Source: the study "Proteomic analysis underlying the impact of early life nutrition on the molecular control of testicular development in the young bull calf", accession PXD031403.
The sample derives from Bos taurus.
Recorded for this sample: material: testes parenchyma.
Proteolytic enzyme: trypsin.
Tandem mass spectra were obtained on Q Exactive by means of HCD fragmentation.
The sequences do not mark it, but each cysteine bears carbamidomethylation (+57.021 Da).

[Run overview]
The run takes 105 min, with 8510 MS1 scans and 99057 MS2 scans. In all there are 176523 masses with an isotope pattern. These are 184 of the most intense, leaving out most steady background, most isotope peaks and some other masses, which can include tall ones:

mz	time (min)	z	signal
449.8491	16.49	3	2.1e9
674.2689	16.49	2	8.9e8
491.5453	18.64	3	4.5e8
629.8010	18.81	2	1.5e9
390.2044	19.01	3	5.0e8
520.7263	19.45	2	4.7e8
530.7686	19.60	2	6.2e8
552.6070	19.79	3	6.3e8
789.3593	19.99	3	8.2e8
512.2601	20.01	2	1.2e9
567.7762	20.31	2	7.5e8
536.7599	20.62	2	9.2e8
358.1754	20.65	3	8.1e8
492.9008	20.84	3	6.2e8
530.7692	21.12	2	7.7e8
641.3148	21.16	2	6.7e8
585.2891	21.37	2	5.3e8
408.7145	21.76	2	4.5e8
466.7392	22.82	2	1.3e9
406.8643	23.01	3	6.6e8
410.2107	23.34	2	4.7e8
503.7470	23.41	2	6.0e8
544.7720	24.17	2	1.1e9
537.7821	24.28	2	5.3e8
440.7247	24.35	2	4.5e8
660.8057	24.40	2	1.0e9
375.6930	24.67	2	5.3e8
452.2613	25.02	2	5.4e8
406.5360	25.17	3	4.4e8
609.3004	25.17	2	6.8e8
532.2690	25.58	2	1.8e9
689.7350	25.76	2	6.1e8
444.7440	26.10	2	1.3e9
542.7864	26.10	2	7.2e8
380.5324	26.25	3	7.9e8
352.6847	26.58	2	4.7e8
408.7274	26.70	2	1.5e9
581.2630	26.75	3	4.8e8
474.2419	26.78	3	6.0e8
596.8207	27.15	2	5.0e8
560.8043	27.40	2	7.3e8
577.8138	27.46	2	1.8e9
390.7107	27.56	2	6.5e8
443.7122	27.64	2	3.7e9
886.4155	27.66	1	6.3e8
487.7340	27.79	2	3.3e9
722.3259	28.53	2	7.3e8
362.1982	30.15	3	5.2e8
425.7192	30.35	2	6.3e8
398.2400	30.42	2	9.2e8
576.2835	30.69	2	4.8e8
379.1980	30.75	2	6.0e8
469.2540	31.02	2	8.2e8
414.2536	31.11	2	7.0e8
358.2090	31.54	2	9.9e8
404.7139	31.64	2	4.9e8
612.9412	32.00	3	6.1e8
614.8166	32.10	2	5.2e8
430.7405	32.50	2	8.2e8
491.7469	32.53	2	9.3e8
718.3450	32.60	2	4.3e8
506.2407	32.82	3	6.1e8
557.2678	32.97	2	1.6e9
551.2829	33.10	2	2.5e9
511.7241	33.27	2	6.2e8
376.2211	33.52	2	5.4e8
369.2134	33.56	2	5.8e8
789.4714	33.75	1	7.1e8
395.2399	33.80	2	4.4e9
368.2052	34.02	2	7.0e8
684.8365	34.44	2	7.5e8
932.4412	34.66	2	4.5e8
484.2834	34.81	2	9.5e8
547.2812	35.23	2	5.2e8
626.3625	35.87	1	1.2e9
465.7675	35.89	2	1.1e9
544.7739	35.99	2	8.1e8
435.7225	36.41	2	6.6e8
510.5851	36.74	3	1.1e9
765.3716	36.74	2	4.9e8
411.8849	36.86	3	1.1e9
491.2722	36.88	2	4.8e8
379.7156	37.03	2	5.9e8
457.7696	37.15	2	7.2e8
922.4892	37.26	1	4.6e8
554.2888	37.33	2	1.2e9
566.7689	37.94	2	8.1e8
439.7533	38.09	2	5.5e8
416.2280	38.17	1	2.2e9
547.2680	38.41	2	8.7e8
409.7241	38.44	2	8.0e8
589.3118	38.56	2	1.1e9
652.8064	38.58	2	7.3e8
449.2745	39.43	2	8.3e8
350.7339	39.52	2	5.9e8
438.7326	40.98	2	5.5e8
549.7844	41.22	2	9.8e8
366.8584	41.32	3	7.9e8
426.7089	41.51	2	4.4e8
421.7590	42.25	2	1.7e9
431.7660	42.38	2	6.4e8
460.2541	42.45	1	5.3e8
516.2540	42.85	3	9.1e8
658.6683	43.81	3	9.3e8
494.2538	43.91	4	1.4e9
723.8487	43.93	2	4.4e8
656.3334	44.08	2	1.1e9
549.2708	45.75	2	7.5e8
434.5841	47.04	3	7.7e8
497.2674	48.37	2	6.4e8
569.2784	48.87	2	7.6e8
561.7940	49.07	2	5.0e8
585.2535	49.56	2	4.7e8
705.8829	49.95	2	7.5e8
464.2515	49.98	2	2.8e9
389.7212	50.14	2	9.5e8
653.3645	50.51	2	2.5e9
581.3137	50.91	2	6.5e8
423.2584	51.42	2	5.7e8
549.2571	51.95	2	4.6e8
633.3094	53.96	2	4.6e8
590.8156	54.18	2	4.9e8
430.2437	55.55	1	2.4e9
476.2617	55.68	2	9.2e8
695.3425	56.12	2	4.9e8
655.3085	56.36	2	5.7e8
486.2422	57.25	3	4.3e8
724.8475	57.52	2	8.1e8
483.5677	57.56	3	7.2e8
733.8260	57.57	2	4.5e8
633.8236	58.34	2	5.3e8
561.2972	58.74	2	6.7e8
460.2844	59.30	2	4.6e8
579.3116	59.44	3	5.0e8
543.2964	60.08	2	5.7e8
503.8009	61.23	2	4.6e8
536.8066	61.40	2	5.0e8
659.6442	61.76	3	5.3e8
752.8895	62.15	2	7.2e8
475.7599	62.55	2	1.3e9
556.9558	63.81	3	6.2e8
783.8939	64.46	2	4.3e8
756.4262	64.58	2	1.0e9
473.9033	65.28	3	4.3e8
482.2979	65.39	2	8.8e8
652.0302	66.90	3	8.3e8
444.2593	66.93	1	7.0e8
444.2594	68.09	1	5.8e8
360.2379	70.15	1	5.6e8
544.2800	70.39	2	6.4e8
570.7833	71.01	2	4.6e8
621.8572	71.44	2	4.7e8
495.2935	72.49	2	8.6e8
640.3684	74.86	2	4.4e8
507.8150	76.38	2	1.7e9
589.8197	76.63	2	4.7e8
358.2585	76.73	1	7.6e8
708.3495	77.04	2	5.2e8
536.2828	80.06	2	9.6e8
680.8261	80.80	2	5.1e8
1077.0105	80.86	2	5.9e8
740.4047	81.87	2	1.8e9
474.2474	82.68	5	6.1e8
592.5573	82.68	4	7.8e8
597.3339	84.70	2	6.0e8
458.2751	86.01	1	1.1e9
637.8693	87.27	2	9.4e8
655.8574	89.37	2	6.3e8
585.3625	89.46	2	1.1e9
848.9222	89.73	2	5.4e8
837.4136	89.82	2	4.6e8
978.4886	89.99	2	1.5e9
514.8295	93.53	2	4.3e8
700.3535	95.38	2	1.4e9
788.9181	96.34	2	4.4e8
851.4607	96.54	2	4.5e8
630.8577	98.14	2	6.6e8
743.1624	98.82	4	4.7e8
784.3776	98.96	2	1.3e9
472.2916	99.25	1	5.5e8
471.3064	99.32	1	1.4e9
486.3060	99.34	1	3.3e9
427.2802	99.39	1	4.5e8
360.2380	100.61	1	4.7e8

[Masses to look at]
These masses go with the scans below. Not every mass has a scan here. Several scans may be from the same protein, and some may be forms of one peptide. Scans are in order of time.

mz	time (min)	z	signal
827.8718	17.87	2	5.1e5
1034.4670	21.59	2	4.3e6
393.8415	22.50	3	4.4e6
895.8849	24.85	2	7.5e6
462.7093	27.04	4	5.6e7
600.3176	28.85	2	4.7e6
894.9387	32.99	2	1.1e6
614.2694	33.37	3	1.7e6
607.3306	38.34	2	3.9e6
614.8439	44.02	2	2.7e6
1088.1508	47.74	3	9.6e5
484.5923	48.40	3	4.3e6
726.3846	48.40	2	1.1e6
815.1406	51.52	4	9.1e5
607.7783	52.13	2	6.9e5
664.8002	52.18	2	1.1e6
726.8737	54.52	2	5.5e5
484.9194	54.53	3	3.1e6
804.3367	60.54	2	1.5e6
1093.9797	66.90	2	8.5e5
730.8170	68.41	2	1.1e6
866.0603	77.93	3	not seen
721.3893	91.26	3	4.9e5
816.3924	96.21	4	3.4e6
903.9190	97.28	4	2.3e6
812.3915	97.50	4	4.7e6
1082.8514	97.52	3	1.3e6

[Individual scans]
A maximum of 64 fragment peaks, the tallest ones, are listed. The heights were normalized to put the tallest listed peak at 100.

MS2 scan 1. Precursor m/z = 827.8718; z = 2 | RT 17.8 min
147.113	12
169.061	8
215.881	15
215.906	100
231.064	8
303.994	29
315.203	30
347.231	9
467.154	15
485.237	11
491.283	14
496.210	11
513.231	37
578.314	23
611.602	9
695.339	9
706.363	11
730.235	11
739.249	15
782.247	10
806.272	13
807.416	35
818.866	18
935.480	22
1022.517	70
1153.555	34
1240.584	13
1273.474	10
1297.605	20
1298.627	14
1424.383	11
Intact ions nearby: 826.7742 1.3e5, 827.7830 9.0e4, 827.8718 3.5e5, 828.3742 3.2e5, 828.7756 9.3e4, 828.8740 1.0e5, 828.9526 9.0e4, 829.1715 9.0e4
Explained peaks: y1+ +K (147.11), y3+ +TV (347.23), y5+ +GS (491.28), y6+ +S (578.31), y7+ +Q (706.36), y8+ +T (807.42), y9+ +Q (935.48), y10+ +S (1022.52), y11+ +M (1153.56), y12+ +S (1240.58), y13+ +G (1297.61), b2-NH3+ (169.06), precursor-H2O++ (818.87)
Sequences that fit:
1. ANGDGSMSQTQSGSTVK	99%
Source protein: Protease 1 (P15636, Achromobacter lyticus), a common contaminant

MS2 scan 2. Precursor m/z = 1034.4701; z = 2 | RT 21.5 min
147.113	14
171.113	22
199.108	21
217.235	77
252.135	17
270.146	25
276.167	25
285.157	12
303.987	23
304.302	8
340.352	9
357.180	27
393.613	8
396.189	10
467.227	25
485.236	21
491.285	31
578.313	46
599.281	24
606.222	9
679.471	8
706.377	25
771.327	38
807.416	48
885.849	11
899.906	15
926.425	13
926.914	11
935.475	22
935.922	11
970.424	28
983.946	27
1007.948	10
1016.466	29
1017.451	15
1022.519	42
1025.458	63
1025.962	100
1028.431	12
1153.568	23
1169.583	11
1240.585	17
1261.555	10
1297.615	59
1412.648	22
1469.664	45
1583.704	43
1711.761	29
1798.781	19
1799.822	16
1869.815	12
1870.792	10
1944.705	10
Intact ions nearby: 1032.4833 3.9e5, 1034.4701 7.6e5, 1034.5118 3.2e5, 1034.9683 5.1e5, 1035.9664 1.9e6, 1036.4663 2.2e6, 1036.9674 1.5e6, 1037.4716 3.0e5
Against scan 1, the neutral mass is about 413.20 Da heavier. Shared peaks include scan 1's y6+, y7+, y8+, y9+, y10+, y11+, y12+ and y13+.
Explained peaks: y1+ +K (147.11), y5+ (491.29), y6+ +S (578.31), y7+ +Q (706.38), y8+ +T (807.42), y9+ +Q (935.48), y10+ +S (1022.52), y11+ +M (1153.57), y12+ +S (1240.59), y13+ +G (1297.62), y14+ +D (1412.65), y15+ +G (1469.66), y16+ +N (1583.70), y18+ +GA (1711.76), y19+ +S (1798.78), y19++ (899.91), y20+ +A (1869.82), y21++ +P (983.95), b2+ +TP (199.11), b3+ +A (270.15), b4+ +S (357.18), b6+ +GA (485.24), b7+ +N (599.28), b9+ +GD (771.33), y20-H2O++ (926.43), y20-NH3++ (926.91), b3-H2O+ (252.14), b5-H2O+ (396.19), b6-H2O+ (467.23), b12-H2O+ (1028.43), a2+ (171.11), precursor-H2O++ (1025.46), precursor-NH3++ (1025.96)
Sequences that fit:
1. TPASGANGDGSMSQTQSGSTVK	99%
Source protein: Protease 1 (P15636, Achromobacter lyticus), a common contaminant

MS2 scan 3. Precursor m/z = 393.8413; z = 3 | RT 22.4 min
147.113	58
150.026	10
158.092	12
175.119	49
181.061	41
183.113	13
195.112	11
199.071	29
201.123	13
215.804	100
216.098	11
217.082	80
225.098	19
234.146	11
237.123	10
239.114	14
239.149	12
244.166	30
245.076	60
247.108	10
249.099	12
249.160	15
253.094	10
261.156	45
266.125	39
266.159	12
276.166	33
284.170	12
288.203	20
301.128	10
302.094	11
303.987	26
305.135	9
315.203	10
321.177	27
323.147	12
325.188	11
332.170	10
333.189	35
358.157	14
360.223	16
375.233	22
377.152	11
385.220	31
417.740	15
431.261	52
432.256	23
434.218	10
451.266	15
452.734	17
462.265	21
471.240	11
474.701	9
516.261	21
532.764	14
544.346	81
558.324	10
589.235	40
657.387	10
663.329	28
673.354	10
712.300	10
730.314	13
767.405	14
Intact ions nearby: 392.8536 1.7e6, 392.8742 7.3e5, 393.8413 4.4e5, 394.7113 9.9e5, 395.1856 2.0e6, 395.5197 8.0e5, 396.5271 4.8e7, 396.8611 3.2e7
Explained peaks: no assignments
Sequences that fit: unknown

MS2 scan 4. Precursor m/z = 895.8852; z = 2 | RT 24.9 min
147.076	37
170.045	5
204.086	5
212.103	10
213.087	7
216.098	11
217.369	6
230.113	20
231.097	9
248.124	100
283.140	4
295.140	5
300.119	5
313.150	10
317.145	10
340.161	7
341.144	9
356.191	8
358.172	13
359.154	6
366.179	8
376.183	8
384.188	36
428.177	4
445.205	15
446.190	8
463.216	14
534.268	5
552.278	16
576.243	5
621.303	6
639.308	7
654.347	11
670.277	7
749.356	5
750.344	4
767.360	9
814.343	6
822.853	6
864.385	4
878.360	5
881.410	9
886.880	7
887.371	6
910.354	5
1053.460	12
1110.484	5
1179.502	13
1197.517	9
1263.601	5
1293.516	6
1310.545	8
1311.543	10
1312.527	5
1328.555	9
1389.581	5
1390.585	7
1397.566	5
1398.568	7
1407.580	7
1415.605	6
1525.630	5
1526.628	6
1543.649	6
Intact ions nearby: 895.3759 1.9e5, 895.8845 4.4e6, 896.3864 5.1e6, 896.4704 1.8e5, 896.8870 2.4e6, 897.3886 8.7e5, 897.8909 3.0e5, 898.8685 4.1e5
Explained peaks: y1+ +Q (147.08), y2+ +T (248.12), y3+ +Q (376.18), y4+ +S (463.22), y9+ (910.35), y15+ (1407.58), b3+ +APN (283.14), b4+ +T (384.19), b6+ +PA (552.28), b7+ +S (639.31), b9+ +GA (767.36), b10+ +N (881.41), b12+ +GD (1053.46), b13+ +G (1110.48), b14+ +S (1197.52), b15+ +M (1328.56), b17+ +SQ (1543.65), y2-H2O+ (230.11), y2-NH3+ (231.10), y3-H2O+ (358.17), y3-NH3+ (359.15), y4-H2O+ (445.21), y4-NH3+ (446.19), y5-H2O+ (576.24), y14-NH3+ (1293.52), y15-H2O+ (1389.58), b4-H2O+ (366.18), b6-H2O+ (534.27), b7-H2O+ (621.30), b9-H2O+ (749.36), b9-NH3+ (750.34), b10-NH3+ (864.39), b14-H2O+ (1179.50), b16-H2O+ (1397.57), b16-NH3+ (1398.57), b17-H2O+ (1525.63), b17-NH3+ (1526.63), a4+ (356.19), precursor-H2O++ (886.88), precursor-NH3++ (887.37), internal PN (212.10), internal NT (216.10), internal PNT-H2O (295.14), internal PNT (313.15), internal SQT (317.15), y15-H2O+ isotope (1390.59)
Sequences that fit:
1. APNTPASGANGDGSMSQTQ	99%
Source protein: Protease 1 (P15636, Achromobacter lyticus), a common contaminant

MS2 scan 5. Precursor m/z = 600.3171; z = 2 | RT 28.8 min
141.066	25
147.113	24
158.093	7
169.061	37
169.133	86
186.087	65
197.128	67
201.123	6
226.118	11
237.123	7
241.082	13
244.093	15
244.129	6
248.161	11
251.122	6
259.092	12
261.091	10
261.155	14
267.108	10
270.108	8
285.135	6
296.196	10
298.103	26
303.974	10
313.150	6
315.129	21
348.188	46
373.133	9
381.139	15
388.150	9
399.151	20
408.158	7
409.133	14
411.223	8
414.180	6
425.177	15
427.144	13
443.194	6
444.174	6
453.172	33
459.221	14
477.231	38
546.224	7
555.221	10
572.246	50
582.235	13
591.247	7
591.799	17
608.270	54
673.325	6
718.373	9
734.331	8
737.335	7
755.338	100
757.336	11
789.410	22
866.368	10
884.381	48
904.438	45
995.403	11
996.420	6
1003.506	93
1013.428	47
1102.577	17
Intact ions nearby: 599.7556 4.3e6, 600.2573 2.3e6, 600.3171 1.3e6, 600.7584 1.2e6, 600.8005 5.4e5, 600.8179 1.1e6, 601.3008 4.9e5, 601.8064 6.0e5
Explained peaks: y1+ +K (147.11), y2+ +T (248.16), y6+ (718.37), y7+ +A (789.41), y8+ +D (904.44), y9+ +V (1003.51), y10+ +V (1102.58), b2+ +PV (197.13), b3+ +V (296.20), b4+ +D (411.22), a2+ (169.13), precursor-NH3++ (591.80), internal DAQ (315.13)
Sequences that fit:
1. PVVDAQNEVTK	99%
Source protein: LRR binding FLII interacting protein 1 (LRRFIP1, A0A3Q1LNF7)

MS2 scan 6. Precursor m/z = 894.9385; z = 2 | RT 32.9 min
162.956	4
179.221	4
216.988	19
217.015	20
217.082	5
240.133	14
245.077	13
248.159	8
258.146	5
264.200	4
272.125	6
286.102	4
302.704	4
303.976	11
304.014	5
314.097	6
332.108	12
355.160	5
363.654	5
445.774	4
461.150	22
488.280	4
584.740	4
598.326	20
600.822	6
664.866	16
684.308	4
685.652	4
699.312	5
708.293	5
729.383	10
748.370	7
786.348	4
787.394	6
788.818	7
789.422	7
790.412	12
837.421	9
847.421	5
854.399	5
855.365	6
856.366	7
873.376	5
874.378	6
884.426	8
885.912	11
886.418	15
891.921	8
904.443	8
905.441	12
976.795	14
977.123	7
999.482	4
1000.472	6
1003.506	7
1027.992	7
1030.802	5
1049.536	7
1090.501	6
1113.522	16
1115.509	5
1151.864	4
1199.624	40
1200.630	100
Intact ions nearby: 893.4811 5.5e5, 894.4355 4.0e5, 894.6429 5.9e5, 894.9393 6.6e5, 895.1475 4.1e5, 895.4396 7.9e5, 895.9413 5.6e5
Explained peaks: y2+ +TK (248.16), y8+ (904.44), y9+ +V (1003.51), y11+ +PV (1199.62), b2+ +DT (217.08), b3+ +D (332.11), b4+ +E (461.15), b8+ (884.43), y8-H2O+ (886.42), b3-H2O+ (314.10), precursor-NH3++ (885.91), y8+ isotope (905.44), y11+ isotope (1200.63)
Sequences that fit:
1. DTDEKPVVDAQNEVTK at M+1	99%
Source protein: LRR binding FLII interacting protein 1 (LRRFIP1, A0A3Q1LNF7)

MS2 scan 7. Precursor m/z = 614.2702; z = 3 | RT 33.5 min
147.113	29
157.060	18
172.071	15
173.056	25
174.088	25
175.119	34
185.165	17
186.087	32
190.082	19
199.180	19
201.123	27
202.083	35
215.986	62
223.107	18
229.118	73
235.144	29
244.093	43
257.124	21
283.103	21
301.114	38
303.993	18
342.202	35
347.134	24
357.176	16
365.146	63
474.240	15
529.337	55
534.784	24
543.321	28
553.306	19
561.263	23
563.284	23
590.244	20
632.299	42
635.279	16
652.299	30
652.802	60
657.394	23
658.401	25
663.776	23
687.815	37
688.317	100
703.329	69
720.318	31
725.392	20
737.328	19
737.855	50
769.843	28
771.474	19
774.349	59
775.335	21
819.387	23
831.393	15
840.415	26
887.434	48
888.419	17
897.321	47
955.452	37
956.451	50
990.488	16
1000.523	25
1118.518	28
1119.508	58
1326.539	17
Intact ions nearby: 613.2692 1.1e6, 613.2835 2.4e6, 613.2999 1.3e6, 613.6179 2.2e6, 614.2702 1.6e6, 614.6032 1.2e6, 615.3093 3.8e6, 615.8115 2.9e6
Explained peaks: y1+ +R (175.12), y4+ +EEQ (561.26), y5+ +A (632.30), y6+ +A (703.33), y7+ +Q (831.39), b8+ (897.32)
Sequences that fit:
1. ADAHEEDELQAAEEQR	90%
Source protein: Coiled-coil domain-containing protein 93 (CCDC93, A0AAA9RRF6)

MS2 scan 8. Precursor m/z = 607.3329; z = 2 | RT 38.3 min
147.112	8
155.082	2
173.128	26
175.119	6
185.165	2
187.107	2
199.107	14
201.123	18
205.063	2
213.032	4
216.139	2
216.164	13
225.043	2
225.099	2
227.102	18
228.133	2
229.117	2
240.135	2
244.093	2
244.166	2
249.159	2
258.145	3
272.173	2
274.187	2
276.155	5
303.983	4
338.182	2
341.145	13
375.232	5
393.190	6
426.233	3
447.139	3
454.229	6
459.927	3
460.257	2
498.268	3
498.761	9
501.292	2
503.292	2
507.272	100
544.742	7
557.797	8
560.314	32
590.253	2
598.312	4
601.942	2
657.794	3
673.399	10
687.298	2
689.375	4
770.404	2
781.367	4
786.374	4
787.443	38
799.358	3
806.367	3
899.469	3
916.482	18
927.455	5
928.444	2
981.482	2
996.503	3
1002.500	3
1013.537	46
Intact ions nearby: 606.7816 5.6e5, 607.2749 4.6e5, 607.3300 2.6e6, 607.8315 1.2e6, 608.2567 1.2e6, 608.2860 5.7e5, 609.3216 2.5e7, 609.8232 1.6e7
Explained peaks: y1+ +R (175.12), y2+ +V (274.19), y3+ +T (375.23), y4+ +Q (503.29), y5+ +G (560.31), y6+ +L (673.40), y7+ +N (787.44), y8+ +E (916.48), y9+ +P (1013.54), y9++ (507.27), y10++ +T (557.80), b2+ +VT (201.12), y9-NH3+ (996.50), y9-H2O++ (498.27), y9-NH3++ (498.76), a2+ (173.13), internal TP (199.11), internal PE (227.10), internal NL (228.13), internal EN (244.09), internal PEN (341.15), internal PENL (454.23)
Sequences that fit:
1. VTPENLGQTVR	99%
Source protein: LRR binding FLII interacting protein 1 (LRRFIP1, A0A3Q1LNF7)

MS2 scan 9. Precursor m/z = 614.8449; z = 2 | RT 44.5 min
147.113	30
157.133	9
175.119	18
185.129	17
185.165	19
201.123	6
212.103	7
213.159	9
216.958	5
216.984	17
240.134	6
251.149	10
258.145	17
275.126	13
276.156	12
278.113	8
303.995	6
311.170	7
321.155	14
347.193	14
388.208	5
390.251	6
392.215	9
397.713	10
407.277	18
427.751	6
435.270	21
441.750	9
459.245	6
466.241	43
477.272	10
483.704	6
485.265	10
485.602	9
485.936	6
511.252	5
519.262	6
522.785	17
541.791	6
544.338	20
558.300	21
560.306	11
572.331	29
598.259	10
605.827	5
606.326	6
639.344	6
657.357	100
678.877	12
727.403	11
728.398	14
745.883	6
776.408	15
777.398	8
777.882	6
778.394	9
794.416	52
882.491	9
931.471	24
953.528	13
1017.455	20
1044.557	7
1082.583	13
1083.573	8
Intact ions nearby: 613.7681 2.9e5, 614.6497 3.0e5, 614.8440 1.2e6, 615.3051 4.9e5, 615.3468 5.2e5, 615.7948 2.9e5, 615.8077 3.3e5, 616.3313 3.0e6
Explained peaks: y1+ +K (147.11), y2+ +E (276.16), y3+ +A (347.19), y5+ +NV (560.31), y6+ +P (657.36), y7+ +H (794.42), y7++ (397.71), y8+ +H (931.47), y8++ (466.24), y9+ +I (1044.56), y9++ (522.79), y10++ +A (558.30), b2+ +IA (185.13), b4+ +IH (435.27), b5+ +H (572.33), b7++ +PN (392.22), b8+ +V (882.49), b8++ (441.75), b9+ +A (953.53), b9++ (477.27), b10+ +E (1082.58), b10++ (541.79), y2-H2O+ (258.15), y6-H2O+ (639.34), y7-H2O+ (776.41), y7-NH3+ (777.40), a2+ (157.13), a4+ (407.28), a5+ (544.34), precursor-NH3++ (606.33), internal PN (212.10), internal IH (251.15), internal HH (275.13), internal PNV (311.17), internal IHH (388.21), internal AIHH (459.25), internal IHHP (485.27), internal PNVAE (511.25)
Sequences that fit:
1. IAIHHPNVAEK	99%
Source protein: Protease 1 (P15636, Achromobacter lyticus), a common contaminant

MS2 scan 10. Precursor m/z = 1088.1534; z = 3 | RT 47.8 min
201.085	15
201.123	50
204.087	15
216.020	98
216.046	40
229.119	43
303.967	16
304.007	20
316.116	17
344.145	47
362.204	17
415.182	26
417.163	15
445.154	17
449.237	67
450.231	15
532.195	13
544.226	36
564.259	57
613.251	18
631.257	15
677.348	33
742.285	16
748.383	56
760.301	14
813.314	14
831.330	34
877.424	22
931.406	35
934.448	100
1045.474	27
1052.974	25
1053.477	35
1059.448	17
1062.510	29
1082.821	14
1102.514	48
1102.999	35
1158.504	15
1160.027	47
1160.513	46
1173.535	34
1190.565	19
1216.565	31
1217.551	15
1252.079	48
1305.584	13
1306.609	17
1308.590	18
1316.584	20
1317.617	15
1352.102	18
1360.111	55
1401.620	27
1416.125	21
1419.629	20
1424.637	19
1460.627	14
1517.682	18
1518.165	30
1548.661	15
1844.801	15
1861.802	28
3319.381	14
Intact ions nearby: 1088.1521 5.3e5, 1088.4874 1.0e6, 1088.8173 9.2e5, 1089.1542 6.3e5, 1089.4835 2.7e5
Explained peaks: y3+ +SQK (362.20), y4+ +S (449.24), y5+ +D (564.26), y6+ +L (677.35), y7+ +A (748.38), y8+ +E (877.42), y9+ +G (934.45), y10+ +Q (1062.51), y11+ +Q (1190.57), y12+ +D (1305.58), y13+ +N (1419.63), y14+ +E (1548.66), y17+ +PSE (1861.80), y17++ (931.41), y19++ +KD (1052.97), y20++ +V (1102.51), y21++ +D (1160.03), y22++ +L (1216.57), y23++ +A (1252.08), y24++ +E (1316.58), y25++ +S (1360.11), y26++ +E (1424.64), y28++ +DA (1517.68), b2+ +VE (229.12), b3+ +D (344.15), b4+ +A (415.18), b5+ +E (544.23), b6+ +S (631.26), b7+ +E (760.30), b8+ +A (831.33), b10+ +LD (1059.45), b11+ +V (1158.50), b13+ +KD (1401.62), y10-NH3+ (1045.47), y11-NH3+ (1173.54), y17-NH3+ (1844.80), y26-NH3++ (1416.13), b6-H2O+ (613.25), b7-H2O+ (742.29), b8-H2O+ (813.31), a2+ (201.12), internal AE (201.09), internal EDA (316.12), internal AESE (417.16), internal EDAE (445.15), y19++ isotope (1053.48)
Sequences that fit:
1. VEDAESEALDVKDPSEENDQQGEALDSSQK	99%
Source protein: LRR binding FLII interacting protein 1 (LRRFIP1, A0A3Q1LNF7)

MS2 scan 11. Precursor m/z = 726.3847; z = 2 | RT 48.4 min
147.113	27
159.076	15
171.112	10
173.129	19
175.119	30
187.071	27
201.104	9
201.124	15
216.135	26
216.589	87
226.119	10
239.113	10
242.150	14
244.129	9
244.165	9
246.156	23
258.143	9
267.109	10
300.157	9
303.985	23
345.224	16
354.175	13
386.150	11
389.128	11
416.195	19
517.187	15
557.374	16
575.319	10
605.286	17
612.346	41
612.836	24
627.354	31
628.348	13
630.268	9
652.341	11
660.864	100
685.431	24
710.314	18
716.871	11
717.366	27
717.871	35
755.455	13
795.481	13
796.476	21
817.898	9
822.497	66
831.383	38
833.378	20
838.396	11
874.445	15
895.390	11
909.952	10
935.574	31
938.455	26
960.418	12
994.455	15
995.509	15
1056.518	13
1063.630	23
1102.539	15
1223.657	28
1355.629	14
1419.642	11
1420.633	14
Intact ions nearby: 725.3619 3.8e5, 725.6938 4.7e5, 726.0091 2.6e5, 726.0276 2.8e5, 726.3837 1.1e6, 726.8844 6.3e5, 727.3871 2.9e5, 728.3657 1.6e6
Explained peaks: y1+ +R (175.12), y2+ +A (246.16), y3+ +V (345.22), y5+ +VI (557.37), y6+ +Q (685.43), y7+ +H (822.50), y8+ +L (935.57), y9+ +Q (1063.63), y10+ +C (1223.66), y11++ +P (660.86), b3+ +MPC (389.13), b4+ +Q (517.19), b5+ +L (630.27), b7+ +HQ (895.39), b8+ +V (994.46), y11-NH3++ (652.34), a2+ (201.10), precursor-H2O++ (717.37), precursor-NH3++ (717.87), internal VA (171.11), internal QL (242.15), internal PCQ (386.15)
Sequences that fit:
1. MPCQLHQVIVAR	99%
Source protein: Calpain-2 catalytic subunit (CAPN2, Q27971)

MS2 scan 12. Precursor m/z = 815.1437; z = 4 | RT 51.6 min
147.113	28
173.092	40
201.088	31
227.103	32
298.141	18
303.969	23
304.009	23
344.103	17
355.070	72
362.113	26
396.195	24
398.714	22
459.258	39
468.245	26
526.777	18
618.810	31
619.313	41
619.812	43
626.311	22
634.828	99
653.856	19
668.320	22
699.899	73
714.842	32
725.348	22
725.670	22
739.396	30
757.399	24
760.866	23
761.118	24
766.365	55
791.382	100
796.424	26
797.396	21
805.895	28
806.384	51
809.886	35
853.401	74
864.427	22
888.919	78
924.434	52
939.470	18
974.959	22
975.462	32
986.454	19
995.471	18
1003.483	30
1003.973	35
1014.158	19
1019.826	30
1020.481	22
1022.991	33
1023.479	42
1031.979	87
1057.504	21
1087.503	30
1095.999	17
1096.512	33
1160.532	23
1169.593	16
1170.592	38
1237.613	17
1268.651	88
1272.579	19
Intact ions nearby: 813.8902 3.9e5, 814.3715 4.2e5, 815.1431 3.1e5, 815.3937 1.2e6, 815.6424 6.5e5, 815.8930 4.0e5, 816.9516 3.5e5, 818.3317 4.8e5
Explained peaks: y1+ +K (147.11), y7+ (791.38), y7++ (396.20), y14++ (766.37), y15++ +S (809.89), y16++ +S (853.40), y17++ +A (888.92), y18++ +A (924.43), y19++ +T (974.96), y20++ +G (1003.48), y21++ +G (1031.98), y22++ +Q (1096.00), y32+++ (1019.83), b2+ +AE (201.09), b3+ +P (298.14), b7+ (668.32), b10+ +TGL (939.47), y21-H2O++ (1022.99), y21-NH3++ (1023.48), y22-NH3++ (1087.50), a2+ (173.09), internal PEAGL (468.25), y19++ isotope (975.46)
Sequences that fit:
1. AEPEAGLTGLGAQGGTAASSPLSGRDDPGSHHEK	90%
Source protein: LRR binding FLII interacting protein 1 (LRRFIP1, A0A3Q1LNF7)

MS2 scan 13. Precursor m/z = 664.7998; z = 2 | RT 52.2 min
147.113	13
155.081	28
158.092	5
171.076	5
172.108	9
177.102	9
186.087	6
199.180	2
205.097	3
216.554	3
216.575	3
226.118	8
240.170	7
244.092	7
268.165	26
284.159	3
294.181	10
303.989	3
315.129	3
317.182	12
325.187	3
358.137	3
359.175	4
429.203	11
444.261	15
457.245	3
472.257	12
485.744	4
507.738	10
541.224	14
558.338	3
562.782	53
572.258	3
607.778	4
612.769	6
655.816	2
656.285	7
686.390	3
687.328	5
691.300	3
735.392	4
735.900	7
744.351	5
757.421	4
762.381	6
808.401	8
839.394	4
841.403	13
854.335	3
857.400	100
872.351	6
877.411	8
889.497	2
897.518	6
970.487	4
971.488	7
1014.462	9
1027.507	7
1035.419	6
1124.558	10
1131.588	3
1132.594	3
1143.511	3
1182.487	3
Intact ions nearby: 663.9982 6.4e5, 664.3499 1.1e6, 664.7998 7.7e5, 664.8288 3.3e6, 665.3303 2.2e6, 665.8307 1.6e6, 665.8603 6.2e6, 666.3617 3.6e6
Explained peaks: y1+ +K (147.11), y2+ +F (294.18), y3+ +Y (457.25), y6+ +GTF (762.38), y7+ +D (877.41), y8+ +H (1014.46), y8++ (507.74), y9+ +E (1143.51), y9++ (572.26), y10++ +A (607.78), b2+ +NA (186.09), b3+ +E (315.13), b8+ (872.35), b9+ +Y (1035.42), b10+ +F (1182.49), b8-H2O+ (854.34), a2+ (158.09), precursor-NH3++ (656.29)
Sequences that fit:
1. NAEHDGTFYFK	99%
Source protein: Kininogen-2 (KNG2, P01045)

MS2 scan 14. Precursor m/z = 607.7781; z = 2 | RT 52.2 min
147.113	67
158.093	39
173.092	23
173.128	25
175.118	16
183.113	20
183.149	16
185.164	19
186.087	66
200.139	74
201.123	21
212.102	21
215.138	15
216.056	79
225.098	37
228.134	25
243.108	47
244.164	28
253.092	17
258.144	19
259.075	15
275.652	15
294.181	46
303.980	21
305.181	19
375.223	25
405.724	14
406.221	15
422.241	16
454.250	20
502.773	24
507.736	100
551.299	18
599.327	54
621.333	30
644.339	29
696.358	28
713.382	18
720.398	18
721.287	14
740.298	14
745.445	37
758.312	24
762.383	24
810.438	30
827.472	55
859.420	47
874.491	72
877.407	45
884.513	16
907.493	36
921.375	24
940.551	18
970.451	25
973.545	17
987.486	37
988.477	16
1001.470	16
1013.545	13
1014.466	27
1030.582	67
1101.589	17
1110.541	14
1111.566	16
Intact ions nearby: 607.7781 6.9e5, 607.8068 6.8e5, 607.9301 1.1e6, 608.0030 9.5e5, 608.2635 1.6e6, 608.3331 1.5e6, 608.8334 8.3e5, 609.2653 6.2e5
Compared with scan 13, the neutral mass is about 114.04 Da lighter. The peaks in common include scan 13's y1+, y2+, y6+, y7+, y8+ and y8++. Moved by the same mass: that scan's b8+ to 758.31 (b7+ here), b9+ to 921.38 (b8+ here).
Explained peaks: y1+ +K (147.11), y2+ +F (294.18), y6+ (762.38), y7+ +D (877.41), y8+ +H (1014.47), y8++ (507.74), b7+ (758.31), b8+ +Y (921.38), b7-H2O+ (740.30), a2+ (173.09)
Sequences that fit:
1. AEHDGTFYFK	99%
Source protein: Kininogen-2 (KNG2, P01045)

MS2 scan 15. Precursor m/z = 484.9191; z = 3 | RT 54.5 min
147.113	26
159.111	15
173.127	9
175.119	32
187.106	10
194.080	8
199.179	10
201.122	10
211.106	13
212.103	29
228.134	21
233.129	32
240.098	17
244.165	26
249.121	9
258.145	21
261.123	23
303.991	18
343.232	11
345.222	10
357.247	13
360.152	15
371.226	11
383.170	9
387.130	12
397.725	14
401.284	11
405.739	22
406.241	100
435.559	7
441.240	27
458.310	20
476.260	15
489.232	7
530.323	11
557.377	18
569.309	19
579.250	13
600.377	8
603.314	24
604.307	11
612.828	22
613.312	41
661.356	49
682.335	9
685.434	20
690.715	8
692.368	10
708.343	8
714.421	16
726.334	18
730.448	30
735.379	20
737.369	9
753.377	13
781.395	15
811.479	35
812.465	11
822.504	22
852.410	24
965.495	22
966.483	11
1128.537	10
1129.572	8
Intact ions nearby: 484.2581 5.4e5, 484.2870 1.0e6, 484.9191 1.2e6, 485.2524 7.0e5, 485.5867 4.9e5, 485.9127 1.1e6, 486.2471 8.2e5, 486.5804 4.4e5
Against scan 11, this peptide measures about 0.98 Da heavier. The peaks in common include scan 11's y1+, y3+, y5+, y6+ and y7+. Moved by the same mass, divided by the ion's charge: scan 11's y11++ to 661.36.
Explained peaks: y1+ +R (175.12), y3+ +VA (345.22), y4+ +I (458.31), y5+ +V (557.38), y6+ +Q (685.43), y7+ +H (822.50), y10++ +CQ[Deamidated]L (612.83), y11++ +P (661.36), y11+++ (441.24), b10++ (604.31)
Sequences that fit:
1. MPCQ[Deamidated]LHQVIVAR	95%
Source protein: Calpain-2 catalytic subunit (CAPN2, Q27971)

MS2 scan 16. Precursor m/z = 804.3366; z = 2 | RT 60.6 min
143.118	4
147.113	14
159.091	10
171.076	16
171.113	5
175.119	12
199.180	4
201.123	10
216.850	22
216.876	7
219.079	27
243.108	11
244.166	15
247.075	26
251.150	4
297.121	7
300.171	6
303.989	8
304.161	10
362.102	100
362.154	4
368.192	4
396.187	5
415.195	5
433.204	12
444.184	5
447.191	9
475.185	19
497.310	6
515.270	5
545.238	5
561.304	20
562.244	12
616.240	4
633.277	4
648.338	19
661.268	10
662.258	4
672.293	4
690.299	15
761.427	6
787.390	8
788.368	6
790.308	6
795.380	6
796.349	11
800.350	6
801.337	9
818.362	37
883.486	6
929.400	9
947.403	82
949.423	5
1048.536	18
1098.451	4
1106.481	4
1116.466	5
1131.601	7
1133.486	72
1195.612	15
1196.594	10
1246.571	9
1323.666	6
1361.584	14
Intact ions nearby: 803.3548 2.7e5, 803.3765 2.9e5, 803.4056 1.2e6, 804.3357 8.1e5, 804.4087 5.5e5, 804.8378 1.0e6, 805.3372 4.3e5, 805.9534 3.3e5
Explained peaks: y1+ +R (175.12), y2+ +E (304.16), y3+ +E (433.20), y4+ +E (562.24), y5+ +Q (690.30), y6+ +Q (818.36), y7+ +E (947.40), y8+ +W (1133.49), y9+ +L (1246.57), y10+ +D (1361.58), b2+ +DM (247.08), b3+ +D (362.10), b4+ +L (475.19), b5+ +W (661.27), b6+ +E (790.31), y3-H2O+ (415.20), y5-H2O+ (672.29), y6-H2O+ (800.35), y6-NH3+ (801.34), y7-H2O+ (929.40), y8-NH3+ (1116.47), a2+ (219.08), a4+ (447.19), internal LW (300.17), immonium W (159.09)
Sequences that fit:
1. DMDLWEQQEEER	99%
Source protein: Eukaryotic translation initiation factor 3 subunit A (EIF3A, E1B7R4)

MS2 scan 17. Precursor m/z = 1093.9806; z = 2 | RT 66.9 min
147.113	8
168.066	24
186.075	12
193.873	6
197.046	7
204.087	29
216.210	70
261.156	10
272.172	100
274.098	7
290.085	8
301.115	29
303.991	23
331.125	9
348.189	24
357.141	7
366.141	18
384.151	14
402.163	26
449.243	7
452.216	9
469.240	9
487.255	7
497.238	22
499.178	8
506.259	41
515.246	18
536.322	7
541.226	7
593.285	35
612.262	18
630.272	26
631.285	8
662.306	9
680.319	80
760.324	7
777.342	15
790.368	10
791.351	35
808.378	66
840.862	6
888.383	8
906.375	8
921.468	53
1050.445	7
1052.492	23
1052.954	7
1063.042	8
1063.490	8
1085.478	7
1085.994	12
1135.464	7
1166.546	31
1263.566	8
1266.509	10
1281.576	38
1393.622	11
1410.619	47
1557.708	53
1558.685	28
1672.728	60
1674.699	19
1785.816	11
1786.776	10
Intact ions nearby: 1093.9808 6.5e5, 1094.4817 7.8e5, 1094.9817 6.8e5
Explained peaks: y1+ +K (147.11), y2+ +N (261.16), y3+ +S (348.19), y4+ +T (449.24), y5+ +G (506.26), y6+ +S (593.29), y7+ +S (680.32), y8+ +Q (808.38), y9+ +I (921.47), y10+ +M (1052.49), y11+ +N (1166.55), y12+ +D (1281.58), y13+ +E (1410.62), y14+ +F (1557.71), y15+ +D (1672.73), y16+ +L (1785.82), b4+ (301.12), b5+ +T (402.16), b6+ +L (515.25), b7+ +D (630.27), b8+ +F (777.34), b9+ +E (906.38), b11+ +DN (1135.46), b12+ +M (1266.51), y7-H2O+ (662.31), y8-H2O+ (790.37), y8-NH3+ (791.35), y12-H2O+ (1263.57), b5-H2O+ (384.15), b6-H2O+ (497.24), b7-H2O+ (612.26), b9-H2O+ (888.38), a6+ (487.26), precursor-NH3++ (1085.48), internal GGDT (331.13)
Sequences that fit:
1. AGGDTLDFEDNMIQSSGTSNK	99%
Source protein: LRR binding FLII interacting protein 1 (LRRFIP1, A0A3Q1LNF7)

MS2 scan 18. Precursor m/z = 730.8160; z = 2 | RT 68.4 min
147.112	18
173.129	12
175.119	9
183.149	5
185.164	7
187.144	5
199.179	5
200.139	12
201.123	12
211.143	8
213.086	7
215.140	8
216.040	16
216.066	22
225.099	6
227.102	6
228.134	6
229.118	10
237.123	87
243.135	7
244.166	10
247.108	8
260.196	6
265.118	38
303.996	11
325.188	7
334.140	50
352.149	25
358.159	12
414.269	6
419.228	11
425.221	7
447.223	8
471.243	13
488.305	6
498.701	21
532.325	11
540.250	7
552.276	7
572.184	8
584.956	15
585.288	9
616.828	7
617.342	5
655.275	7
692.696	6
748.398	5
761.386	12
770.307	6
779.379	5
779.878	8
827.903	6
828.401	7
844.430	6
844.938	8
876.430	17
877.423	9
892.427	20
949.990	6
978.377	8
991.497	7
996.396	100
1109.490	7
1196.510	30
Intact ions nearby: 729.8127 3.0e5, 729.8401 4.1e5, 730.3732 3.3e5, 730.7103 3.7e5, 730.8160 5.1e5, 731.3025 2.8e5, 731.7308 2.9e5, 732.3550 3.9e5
Explained peaks: y1+ +K (147.11), y3+ +FM (425.22), y4+ +D (540.25), y5+ +D (655.28), y6+ +D (770.31), y8+ +PE (996.40), y8++ (498.70), y9+ +L (1109.49), y10+ +S (1196.51), b2+ +TY (265.12), b3+ +S (352.15), y8-H2O+ (978.38), b2-H2O+ (247.11), b3-H2O+ (334.14), b4-H2O+ (447.22), a2+ (237.12), internal SL-CO (173.13), internal LP-CO (183.15), internal SL (201.12), internal LP (211.14), internal PE (227.10), internal PEDDD (572.18)
Sequences that fit:
1. TYSLPEDDDFMK	99%
Source protein: Coiled-coil domain-containing protein 93 (CCDC93, A0AAA9RRF6)

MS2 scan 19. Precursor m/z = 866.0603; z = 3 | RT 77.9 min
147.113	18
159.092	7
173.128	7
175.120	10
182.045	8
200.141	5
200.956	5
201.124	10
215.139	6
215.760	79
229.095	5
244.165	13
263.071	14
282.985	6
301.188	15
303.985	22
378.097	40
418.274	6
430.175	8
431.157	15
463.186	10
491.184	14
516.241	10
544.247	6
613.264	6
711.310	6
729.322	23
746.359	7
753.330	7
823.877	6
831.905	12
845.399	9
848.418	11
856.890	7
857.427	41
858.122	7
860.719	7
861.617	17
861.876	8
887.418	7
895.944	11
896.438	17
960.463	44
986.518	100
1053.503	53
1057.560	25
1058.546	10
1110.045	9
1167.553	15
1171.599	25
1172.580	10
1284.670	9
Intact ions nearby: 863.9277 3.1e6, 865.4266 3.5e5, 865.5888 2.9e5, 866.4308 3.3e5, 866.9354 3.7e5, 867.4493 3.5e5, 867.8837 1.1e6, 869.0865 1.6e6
Explained peaks: y1+ +R (175.12), y13++ (831.91), y14++ +Q (895.94), y15++ +E (960.46), y16++ +W (1053.50), y17++ +L (1110.05), y18++ +D (1167.55), b2+ +DM[Oxidation] (263.07), b3+ +D (378.10), b4+ +L (491.18), y14-NH3++ (887.42), b5-CH4SO+ (613.26), a4+ (463.19), immonium W (159.09), y14++ isotope (896.44)
Sequences that fit:
1. DM[Oxidation]DLWEQQEEERITTMQLER	90%
Source protein: Eukaryotic translation initiation factor 3 subunit A (EIF3A, E1B7R4)

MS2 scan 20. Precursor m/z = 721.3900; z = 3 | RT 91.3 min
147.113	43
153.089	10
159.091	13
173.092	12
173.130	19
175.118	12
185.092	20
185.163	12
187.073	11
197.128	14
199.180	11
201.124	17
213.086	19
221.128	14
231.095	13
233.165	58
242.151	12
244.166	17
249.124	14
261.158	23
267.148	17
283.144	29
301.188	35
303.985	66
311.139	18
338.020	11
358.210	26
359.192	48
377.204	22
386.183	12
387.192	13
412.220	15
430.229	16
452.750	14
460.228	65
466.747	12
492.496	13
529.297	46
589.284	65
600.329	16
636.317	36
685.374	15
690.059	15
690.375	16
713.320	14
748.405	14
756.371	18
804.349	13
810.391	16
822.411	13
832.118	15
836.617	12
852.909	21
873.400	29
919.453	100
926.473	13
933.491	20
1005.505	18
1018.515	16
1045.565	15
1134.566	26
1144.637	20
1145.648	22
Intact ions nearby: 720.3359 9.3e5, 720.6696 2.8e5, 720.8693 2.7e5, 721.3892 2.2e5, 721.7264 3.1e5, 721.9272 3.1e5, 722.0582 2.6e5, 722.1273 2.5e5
Explained peaks: y1+ +K (147.11), y2+ +N (261.16), y3+ +P (358.21), y7+ (822.41), y8+ +P (919.45), y8++ (460.23), y9+ +V (1018.52), b8++ (466.75), b9+ +I (1045.57), b10+ +V (1144.64), b10+ isotope (1145.65)
Sequences that fit:
1. FKLPPGEYIVVPSTFEPNK	90%
Source protein: Calpain-2 catalytic subunit (CAPN2, Q27971)

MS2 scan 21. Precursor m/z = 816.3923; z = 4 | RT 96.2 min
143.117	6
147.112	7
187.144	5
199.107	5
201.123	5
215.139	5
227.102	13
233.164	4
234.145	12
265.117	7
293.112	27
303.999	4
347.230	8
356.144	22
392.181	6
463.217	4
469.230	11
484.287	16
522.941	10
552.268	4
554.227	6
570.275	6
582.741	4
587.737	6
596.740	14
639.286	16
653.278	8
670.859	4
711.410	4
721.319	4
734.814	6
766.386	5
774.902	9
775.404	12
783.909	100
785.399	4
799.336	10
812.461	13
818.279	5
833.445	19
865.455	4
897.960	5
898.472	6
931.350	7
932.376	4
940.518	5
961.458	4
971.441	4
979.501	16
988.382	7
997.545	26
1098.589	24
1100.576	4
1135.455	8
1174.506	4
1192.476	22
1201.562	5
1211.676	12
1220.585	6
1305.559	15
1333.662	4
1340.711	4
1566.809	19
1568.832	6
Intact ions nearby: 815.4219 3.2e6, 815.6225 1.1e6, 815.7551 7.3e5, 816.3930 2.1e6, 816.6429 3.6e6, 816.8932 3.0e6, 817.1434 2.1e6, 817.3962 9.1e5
Explained peaks: y1+ +K (147.11), y2+ +S (234.15), y3+ +L (347.23), y4+ +H (484.29), y6+ +NI (711.41), y7+ +T (812.46), y8+ +Q (940.52), y9+ +G (997.55), y10+ +T (1098.59), y11+ +L (1211.68), y12+ +E (1340.71), y12++ (670.86), y14+ +PE (1566.81), y14++ (783.91), y14+++ (522.94), y15++ +V (833.45), y16++ +E (897.96), y17++ +Y (979.50), b7+ (818.28), b9+ +IG (988.38), b10+ +F (1135.46), b11+ +G (1192.48), b11++ (596.74), b12+ +I (1305.56), b12++ (653.28), b13++ +Y (734.81), b14++ +E (799.34), y14-H2O++ (774.90), y14-NH3++ (775.40), y24-NH3++ (1333.66), b11-H2O++ (587.74), internal TI-CO (187.14), internal PE-CO (199.11), internal LS (201.12), internal TI (215.14), internal PE (227.10), internal YE-CO (265.12), internal YE (293.11), internal PEE (356.14), internal YEV (392.18), internal GIYE (463.22), internal PEEL (469.23), internal PEELT (570.28)
Sequences that fit:
1. M[Oxidation]GEDMHTIGFGIYEVPEELTGQTNIHLSK	55%
2. MGEDM[Oxidation]HTIGFGIYEVPEELTGQTNIHLSK	40%
Localization is not certain.
Source protein: Calpain-2 catalytic subunit (CAPN2, Q27971)

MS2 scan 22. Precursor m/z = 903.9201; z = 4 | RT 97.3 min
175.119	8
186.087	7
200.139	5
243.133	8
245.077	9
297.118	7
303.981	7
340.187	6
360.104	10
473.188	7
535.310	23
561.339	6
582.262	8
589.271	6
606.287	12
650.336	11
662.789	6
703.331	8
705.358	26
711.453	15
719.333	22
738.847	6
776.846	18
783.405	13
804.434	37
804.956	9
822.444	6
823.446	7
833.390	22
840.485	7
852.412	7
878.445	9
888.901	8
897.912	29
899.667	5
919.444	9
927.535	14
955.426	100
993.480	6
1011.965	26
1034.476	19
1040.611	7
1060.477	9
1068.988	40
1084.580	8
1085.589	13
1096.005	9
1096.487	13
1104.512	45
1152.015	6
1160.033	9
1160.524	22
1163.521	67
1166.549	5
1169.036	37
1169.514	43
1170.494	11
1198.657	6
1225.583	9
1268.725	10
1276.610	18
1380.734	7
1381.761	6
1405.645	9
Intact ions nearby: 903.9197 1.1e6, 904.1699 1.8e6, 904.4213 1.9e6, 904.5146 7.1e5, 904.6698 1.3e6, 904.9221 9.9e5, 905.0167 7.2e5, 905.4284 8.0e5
Explained peaks: y1+ +R (175.12), y4+ +GFR (535.31), y5+ +D (650.34), y7+ +ID (878.45), y8+ +D (993.48), y11++ +SED (662.79), y12++ +I (719.33), y13++ +D (776.85), y14++ +I (833.39), y15++ +E (897.91), y16++ +D (955.43), y17++ +I (1011.97), y18++ +N (1068.99), y19++ +A (1104.51), y20++ +E (1169.04), y21++ +I (1225.58), b2+ +KA (200.14), b5+ +DYQ (606.29), b6+ +V (705.36), b7+ +V (804.43), b8+ +D (919.44), b9+ +D (1034.48), b10+ +E (1163.52), b10++ (582.26), b11+ +I (1276.61), b12+ +E (1405.65), b12++ (703.33), b13++ +A (738.85), b15++ +NI (852.41), y15-H2O++ (888.90), y18-NH3++ (1060.48), y19-NH3++ (1096.01), y20-H2O++ (1160.03), y20-NH3++ (1160.52), precursor-NH3++++ (899.67), internal AN (186.09), internal EI (243.13), internal DE (245.08), internal DDE (360.10), internal DDEI (473.19)
Sequences that fit:
1. KADYQVVDDEIEANIDEIDISEDDIDDGFRR	99%
Source protein: Calpain-2 catalytic subunit (CAPN2, Q27971)

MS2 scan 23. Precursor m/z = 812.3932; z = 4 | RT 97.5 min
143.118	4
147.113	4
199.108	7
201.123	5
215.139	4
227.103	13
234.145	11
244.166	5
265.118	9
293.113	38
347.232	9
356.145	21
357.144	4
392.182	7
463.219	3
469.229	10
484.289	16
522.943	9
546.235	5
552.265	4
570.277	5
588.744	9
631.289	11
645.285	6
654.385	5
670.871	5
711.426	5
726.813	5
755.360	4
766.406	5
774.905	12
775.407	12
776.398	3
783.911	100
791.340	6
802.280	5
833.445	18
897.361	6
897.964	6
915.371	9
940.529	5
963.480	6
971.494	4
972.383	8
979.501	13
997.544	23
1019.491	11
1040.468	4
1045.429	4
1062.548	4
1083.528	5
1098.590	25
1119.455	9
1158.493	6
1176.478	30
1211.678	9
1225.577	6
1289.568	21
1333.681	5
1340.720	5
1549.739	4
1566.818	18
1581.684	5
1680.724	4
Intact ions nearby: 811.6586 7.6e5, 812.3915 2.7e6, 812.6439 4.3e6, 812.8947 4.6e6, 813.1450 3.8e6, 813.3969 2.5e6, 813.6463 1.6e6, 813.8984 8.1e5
Explained peaks: y1+ +K (147.11), y2+ +S (234.15), y3+ +L (347.23), y4+ +H (484.29), y6+ +NI (711.43), y8+ +QT (940.53), y9+ +G (997.54), y10+ +T (1098.59), y11+ +L (1211.68), y12+ +E (1340.72), y12++ (670.87), y14+ +PE (1566.82), y14++ (783.91), y14+++ (522.94), y15++ +V (833.45), y16++ +E (897.96), y17++ +Y (979.50), b7+ (802.28), b8+ +I (915.37), b9+ +G (972.38), b10+ +F (1119.46), b11+ +G (1176.48), b11++ (588.74), b12+ +I (1289.57), b12++ (645.29), b13++ +Y (726.81), b14+ +E (1581.68), b14++ (791.34), b15+ +V (1680.72), y14-H2O++ (774.91), y14-NH3++ (775.41), y24-NH3++ (1333.68), y28-NH3++ (1549.74), b8-H2O+ (897.36), internal PE-CO (199.11), internal LS (201.12), internal TI (215.14), internal PE (227.10), internal YE-CO (265.12), internal YE (293.11), internal PEE (356.15), internal YEV (392.18), internal GIYE (463.22), internal PEEL (469.23), internal PEELT (570.28)
Sequences that fit:
1. MGEDMHTIGFGIYEVPEELTGQTNIHLSK	99%
Source protein: Calpain-2 catalytic subunit (CAPN2, Q27971)

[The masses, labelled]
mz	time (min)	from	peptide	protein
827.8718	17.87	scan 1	ANGDGSMSQTQSGSTVK	Protease 1 (P15636) of Achromobacter lyticus, a contaminant
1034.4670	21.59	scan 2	TPASGANGDGSMSQTQSGSTVK	Protease 1 (P15636) of Achromobacter lyticus, a contaminant
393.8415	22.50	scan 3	unassigned	-
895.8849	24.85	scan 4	APNTPASGANGDGSMSQTQ	Protease 1 (P15636) of Achromobacter lyticus, a contaminant
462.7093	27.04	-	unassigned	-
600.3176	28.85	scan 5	PVVDAQNEVTK	LRRFIP1
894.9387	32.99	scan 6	DTDEKPVVDAQNEVTK at M+1	LRRFIP1
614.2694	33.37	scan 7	ADAHEEDELQAAEEQR	CCDC93
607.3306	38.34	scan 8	VTPENLGQTVR	LRRFIP1
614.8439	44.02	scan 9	IAIHHPNVAEK	Protease 1 (P15636) of Achromobacter lyticus, a contaminant
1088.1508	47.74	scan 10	VEDAESEALDVKDPSEENDQQGEALDSSQK	LRRFIP1
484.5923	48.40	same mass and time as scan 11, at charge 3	MPCQLHQVIVAR	CAPN2
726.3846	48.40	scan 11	MPCQLHQVIVAR	CAPN2
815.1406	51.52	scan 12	AEPEAGLTGLGAQGGTAASSPLSGRDDPGSHHEK	LRRFIP1
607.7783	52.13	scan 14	AEHDGTFYFK	KNG2
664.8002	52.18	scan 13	NAEHDGTFYFK	KNG2
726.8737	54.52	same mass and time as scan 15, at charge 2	MPCQ[Deamidated]LHQVIVAR	CAPN2
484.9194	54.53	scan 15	MPCQ[Deamidated]LHQVIVAR	CAPN2
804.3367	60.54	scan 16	DMDLWEQQEEER	EIF3A
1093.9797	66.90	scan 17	AGGDTLDFEDNMIQSSGTSNK	LRRFIP1
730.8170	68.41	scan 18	TYSLPEDDDFMK	CCDC93
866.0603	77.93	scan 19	DM[Oxidation]DLWEQQEEERITTMQLER	EIF3A
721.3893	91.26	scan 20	FKLPPGEYIVVPSTFEPNK	CAPN2
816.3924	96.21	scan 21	M[Oxidation]GEDMHTIGFGIYEVPEELTGQTNIHLSK (site uncertain)	CAPN2
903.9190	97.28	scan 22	KADYQVVDDEIEANIDEIDISEDDIDDGFRR	CAPN2
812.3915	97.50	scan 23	MGEDMHTIGFGIYEVPEELTGQTNIHLSK	CAPN2
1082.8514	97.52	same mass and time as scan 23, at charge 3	MGEDMHTIGFGIYEVPEELTGQTNIHLSK	CAPN2

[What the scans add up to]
- Scans 1, 2, 4 and 9: 4 peptides of Protease 1 (P15636, Achromobacter lyticus), a common contaminant. These scans cover residues 287-311 and 350-360 of its 653 residues.
- Scans 5, 6, 8, 10, 12 and 17: 6 peptides of LRR binding FLII interacting protein 1 (LRRFIP1, A0A3Q1LNF7). These scans cover residues 656-689, 774-803, 847-862, 901-921 and 978-988 of its 1034 residues.
- Scans 7 and 18: 2 peptides of Coiled-coil domain-containing protein 93 (CCDC93, A0AAA9RRF6). These scans cover residues 209-220 and 297-312 of its 691 residues.
- Scans 11, 15, 20, 21, 22 and 23: 4 peptides of Calpain-2 catalytic subunit (CAPN2, Q27971). These scans cover residues 422-450, 475-493, 506-536 and 638-649 of its 700 residues.
- Scans 13 and 14: 2 peptides of Kininogen-2 (KNG2, P01045). These scans cover residues 287-297 of its 619 residues.
- Scans 16 and 19: 2 peptides of Eukaryotic translation initiation factor 3 subunit A (EIF3A, E1B7R4). These scans cover residues 721-740 of its 1356 residues.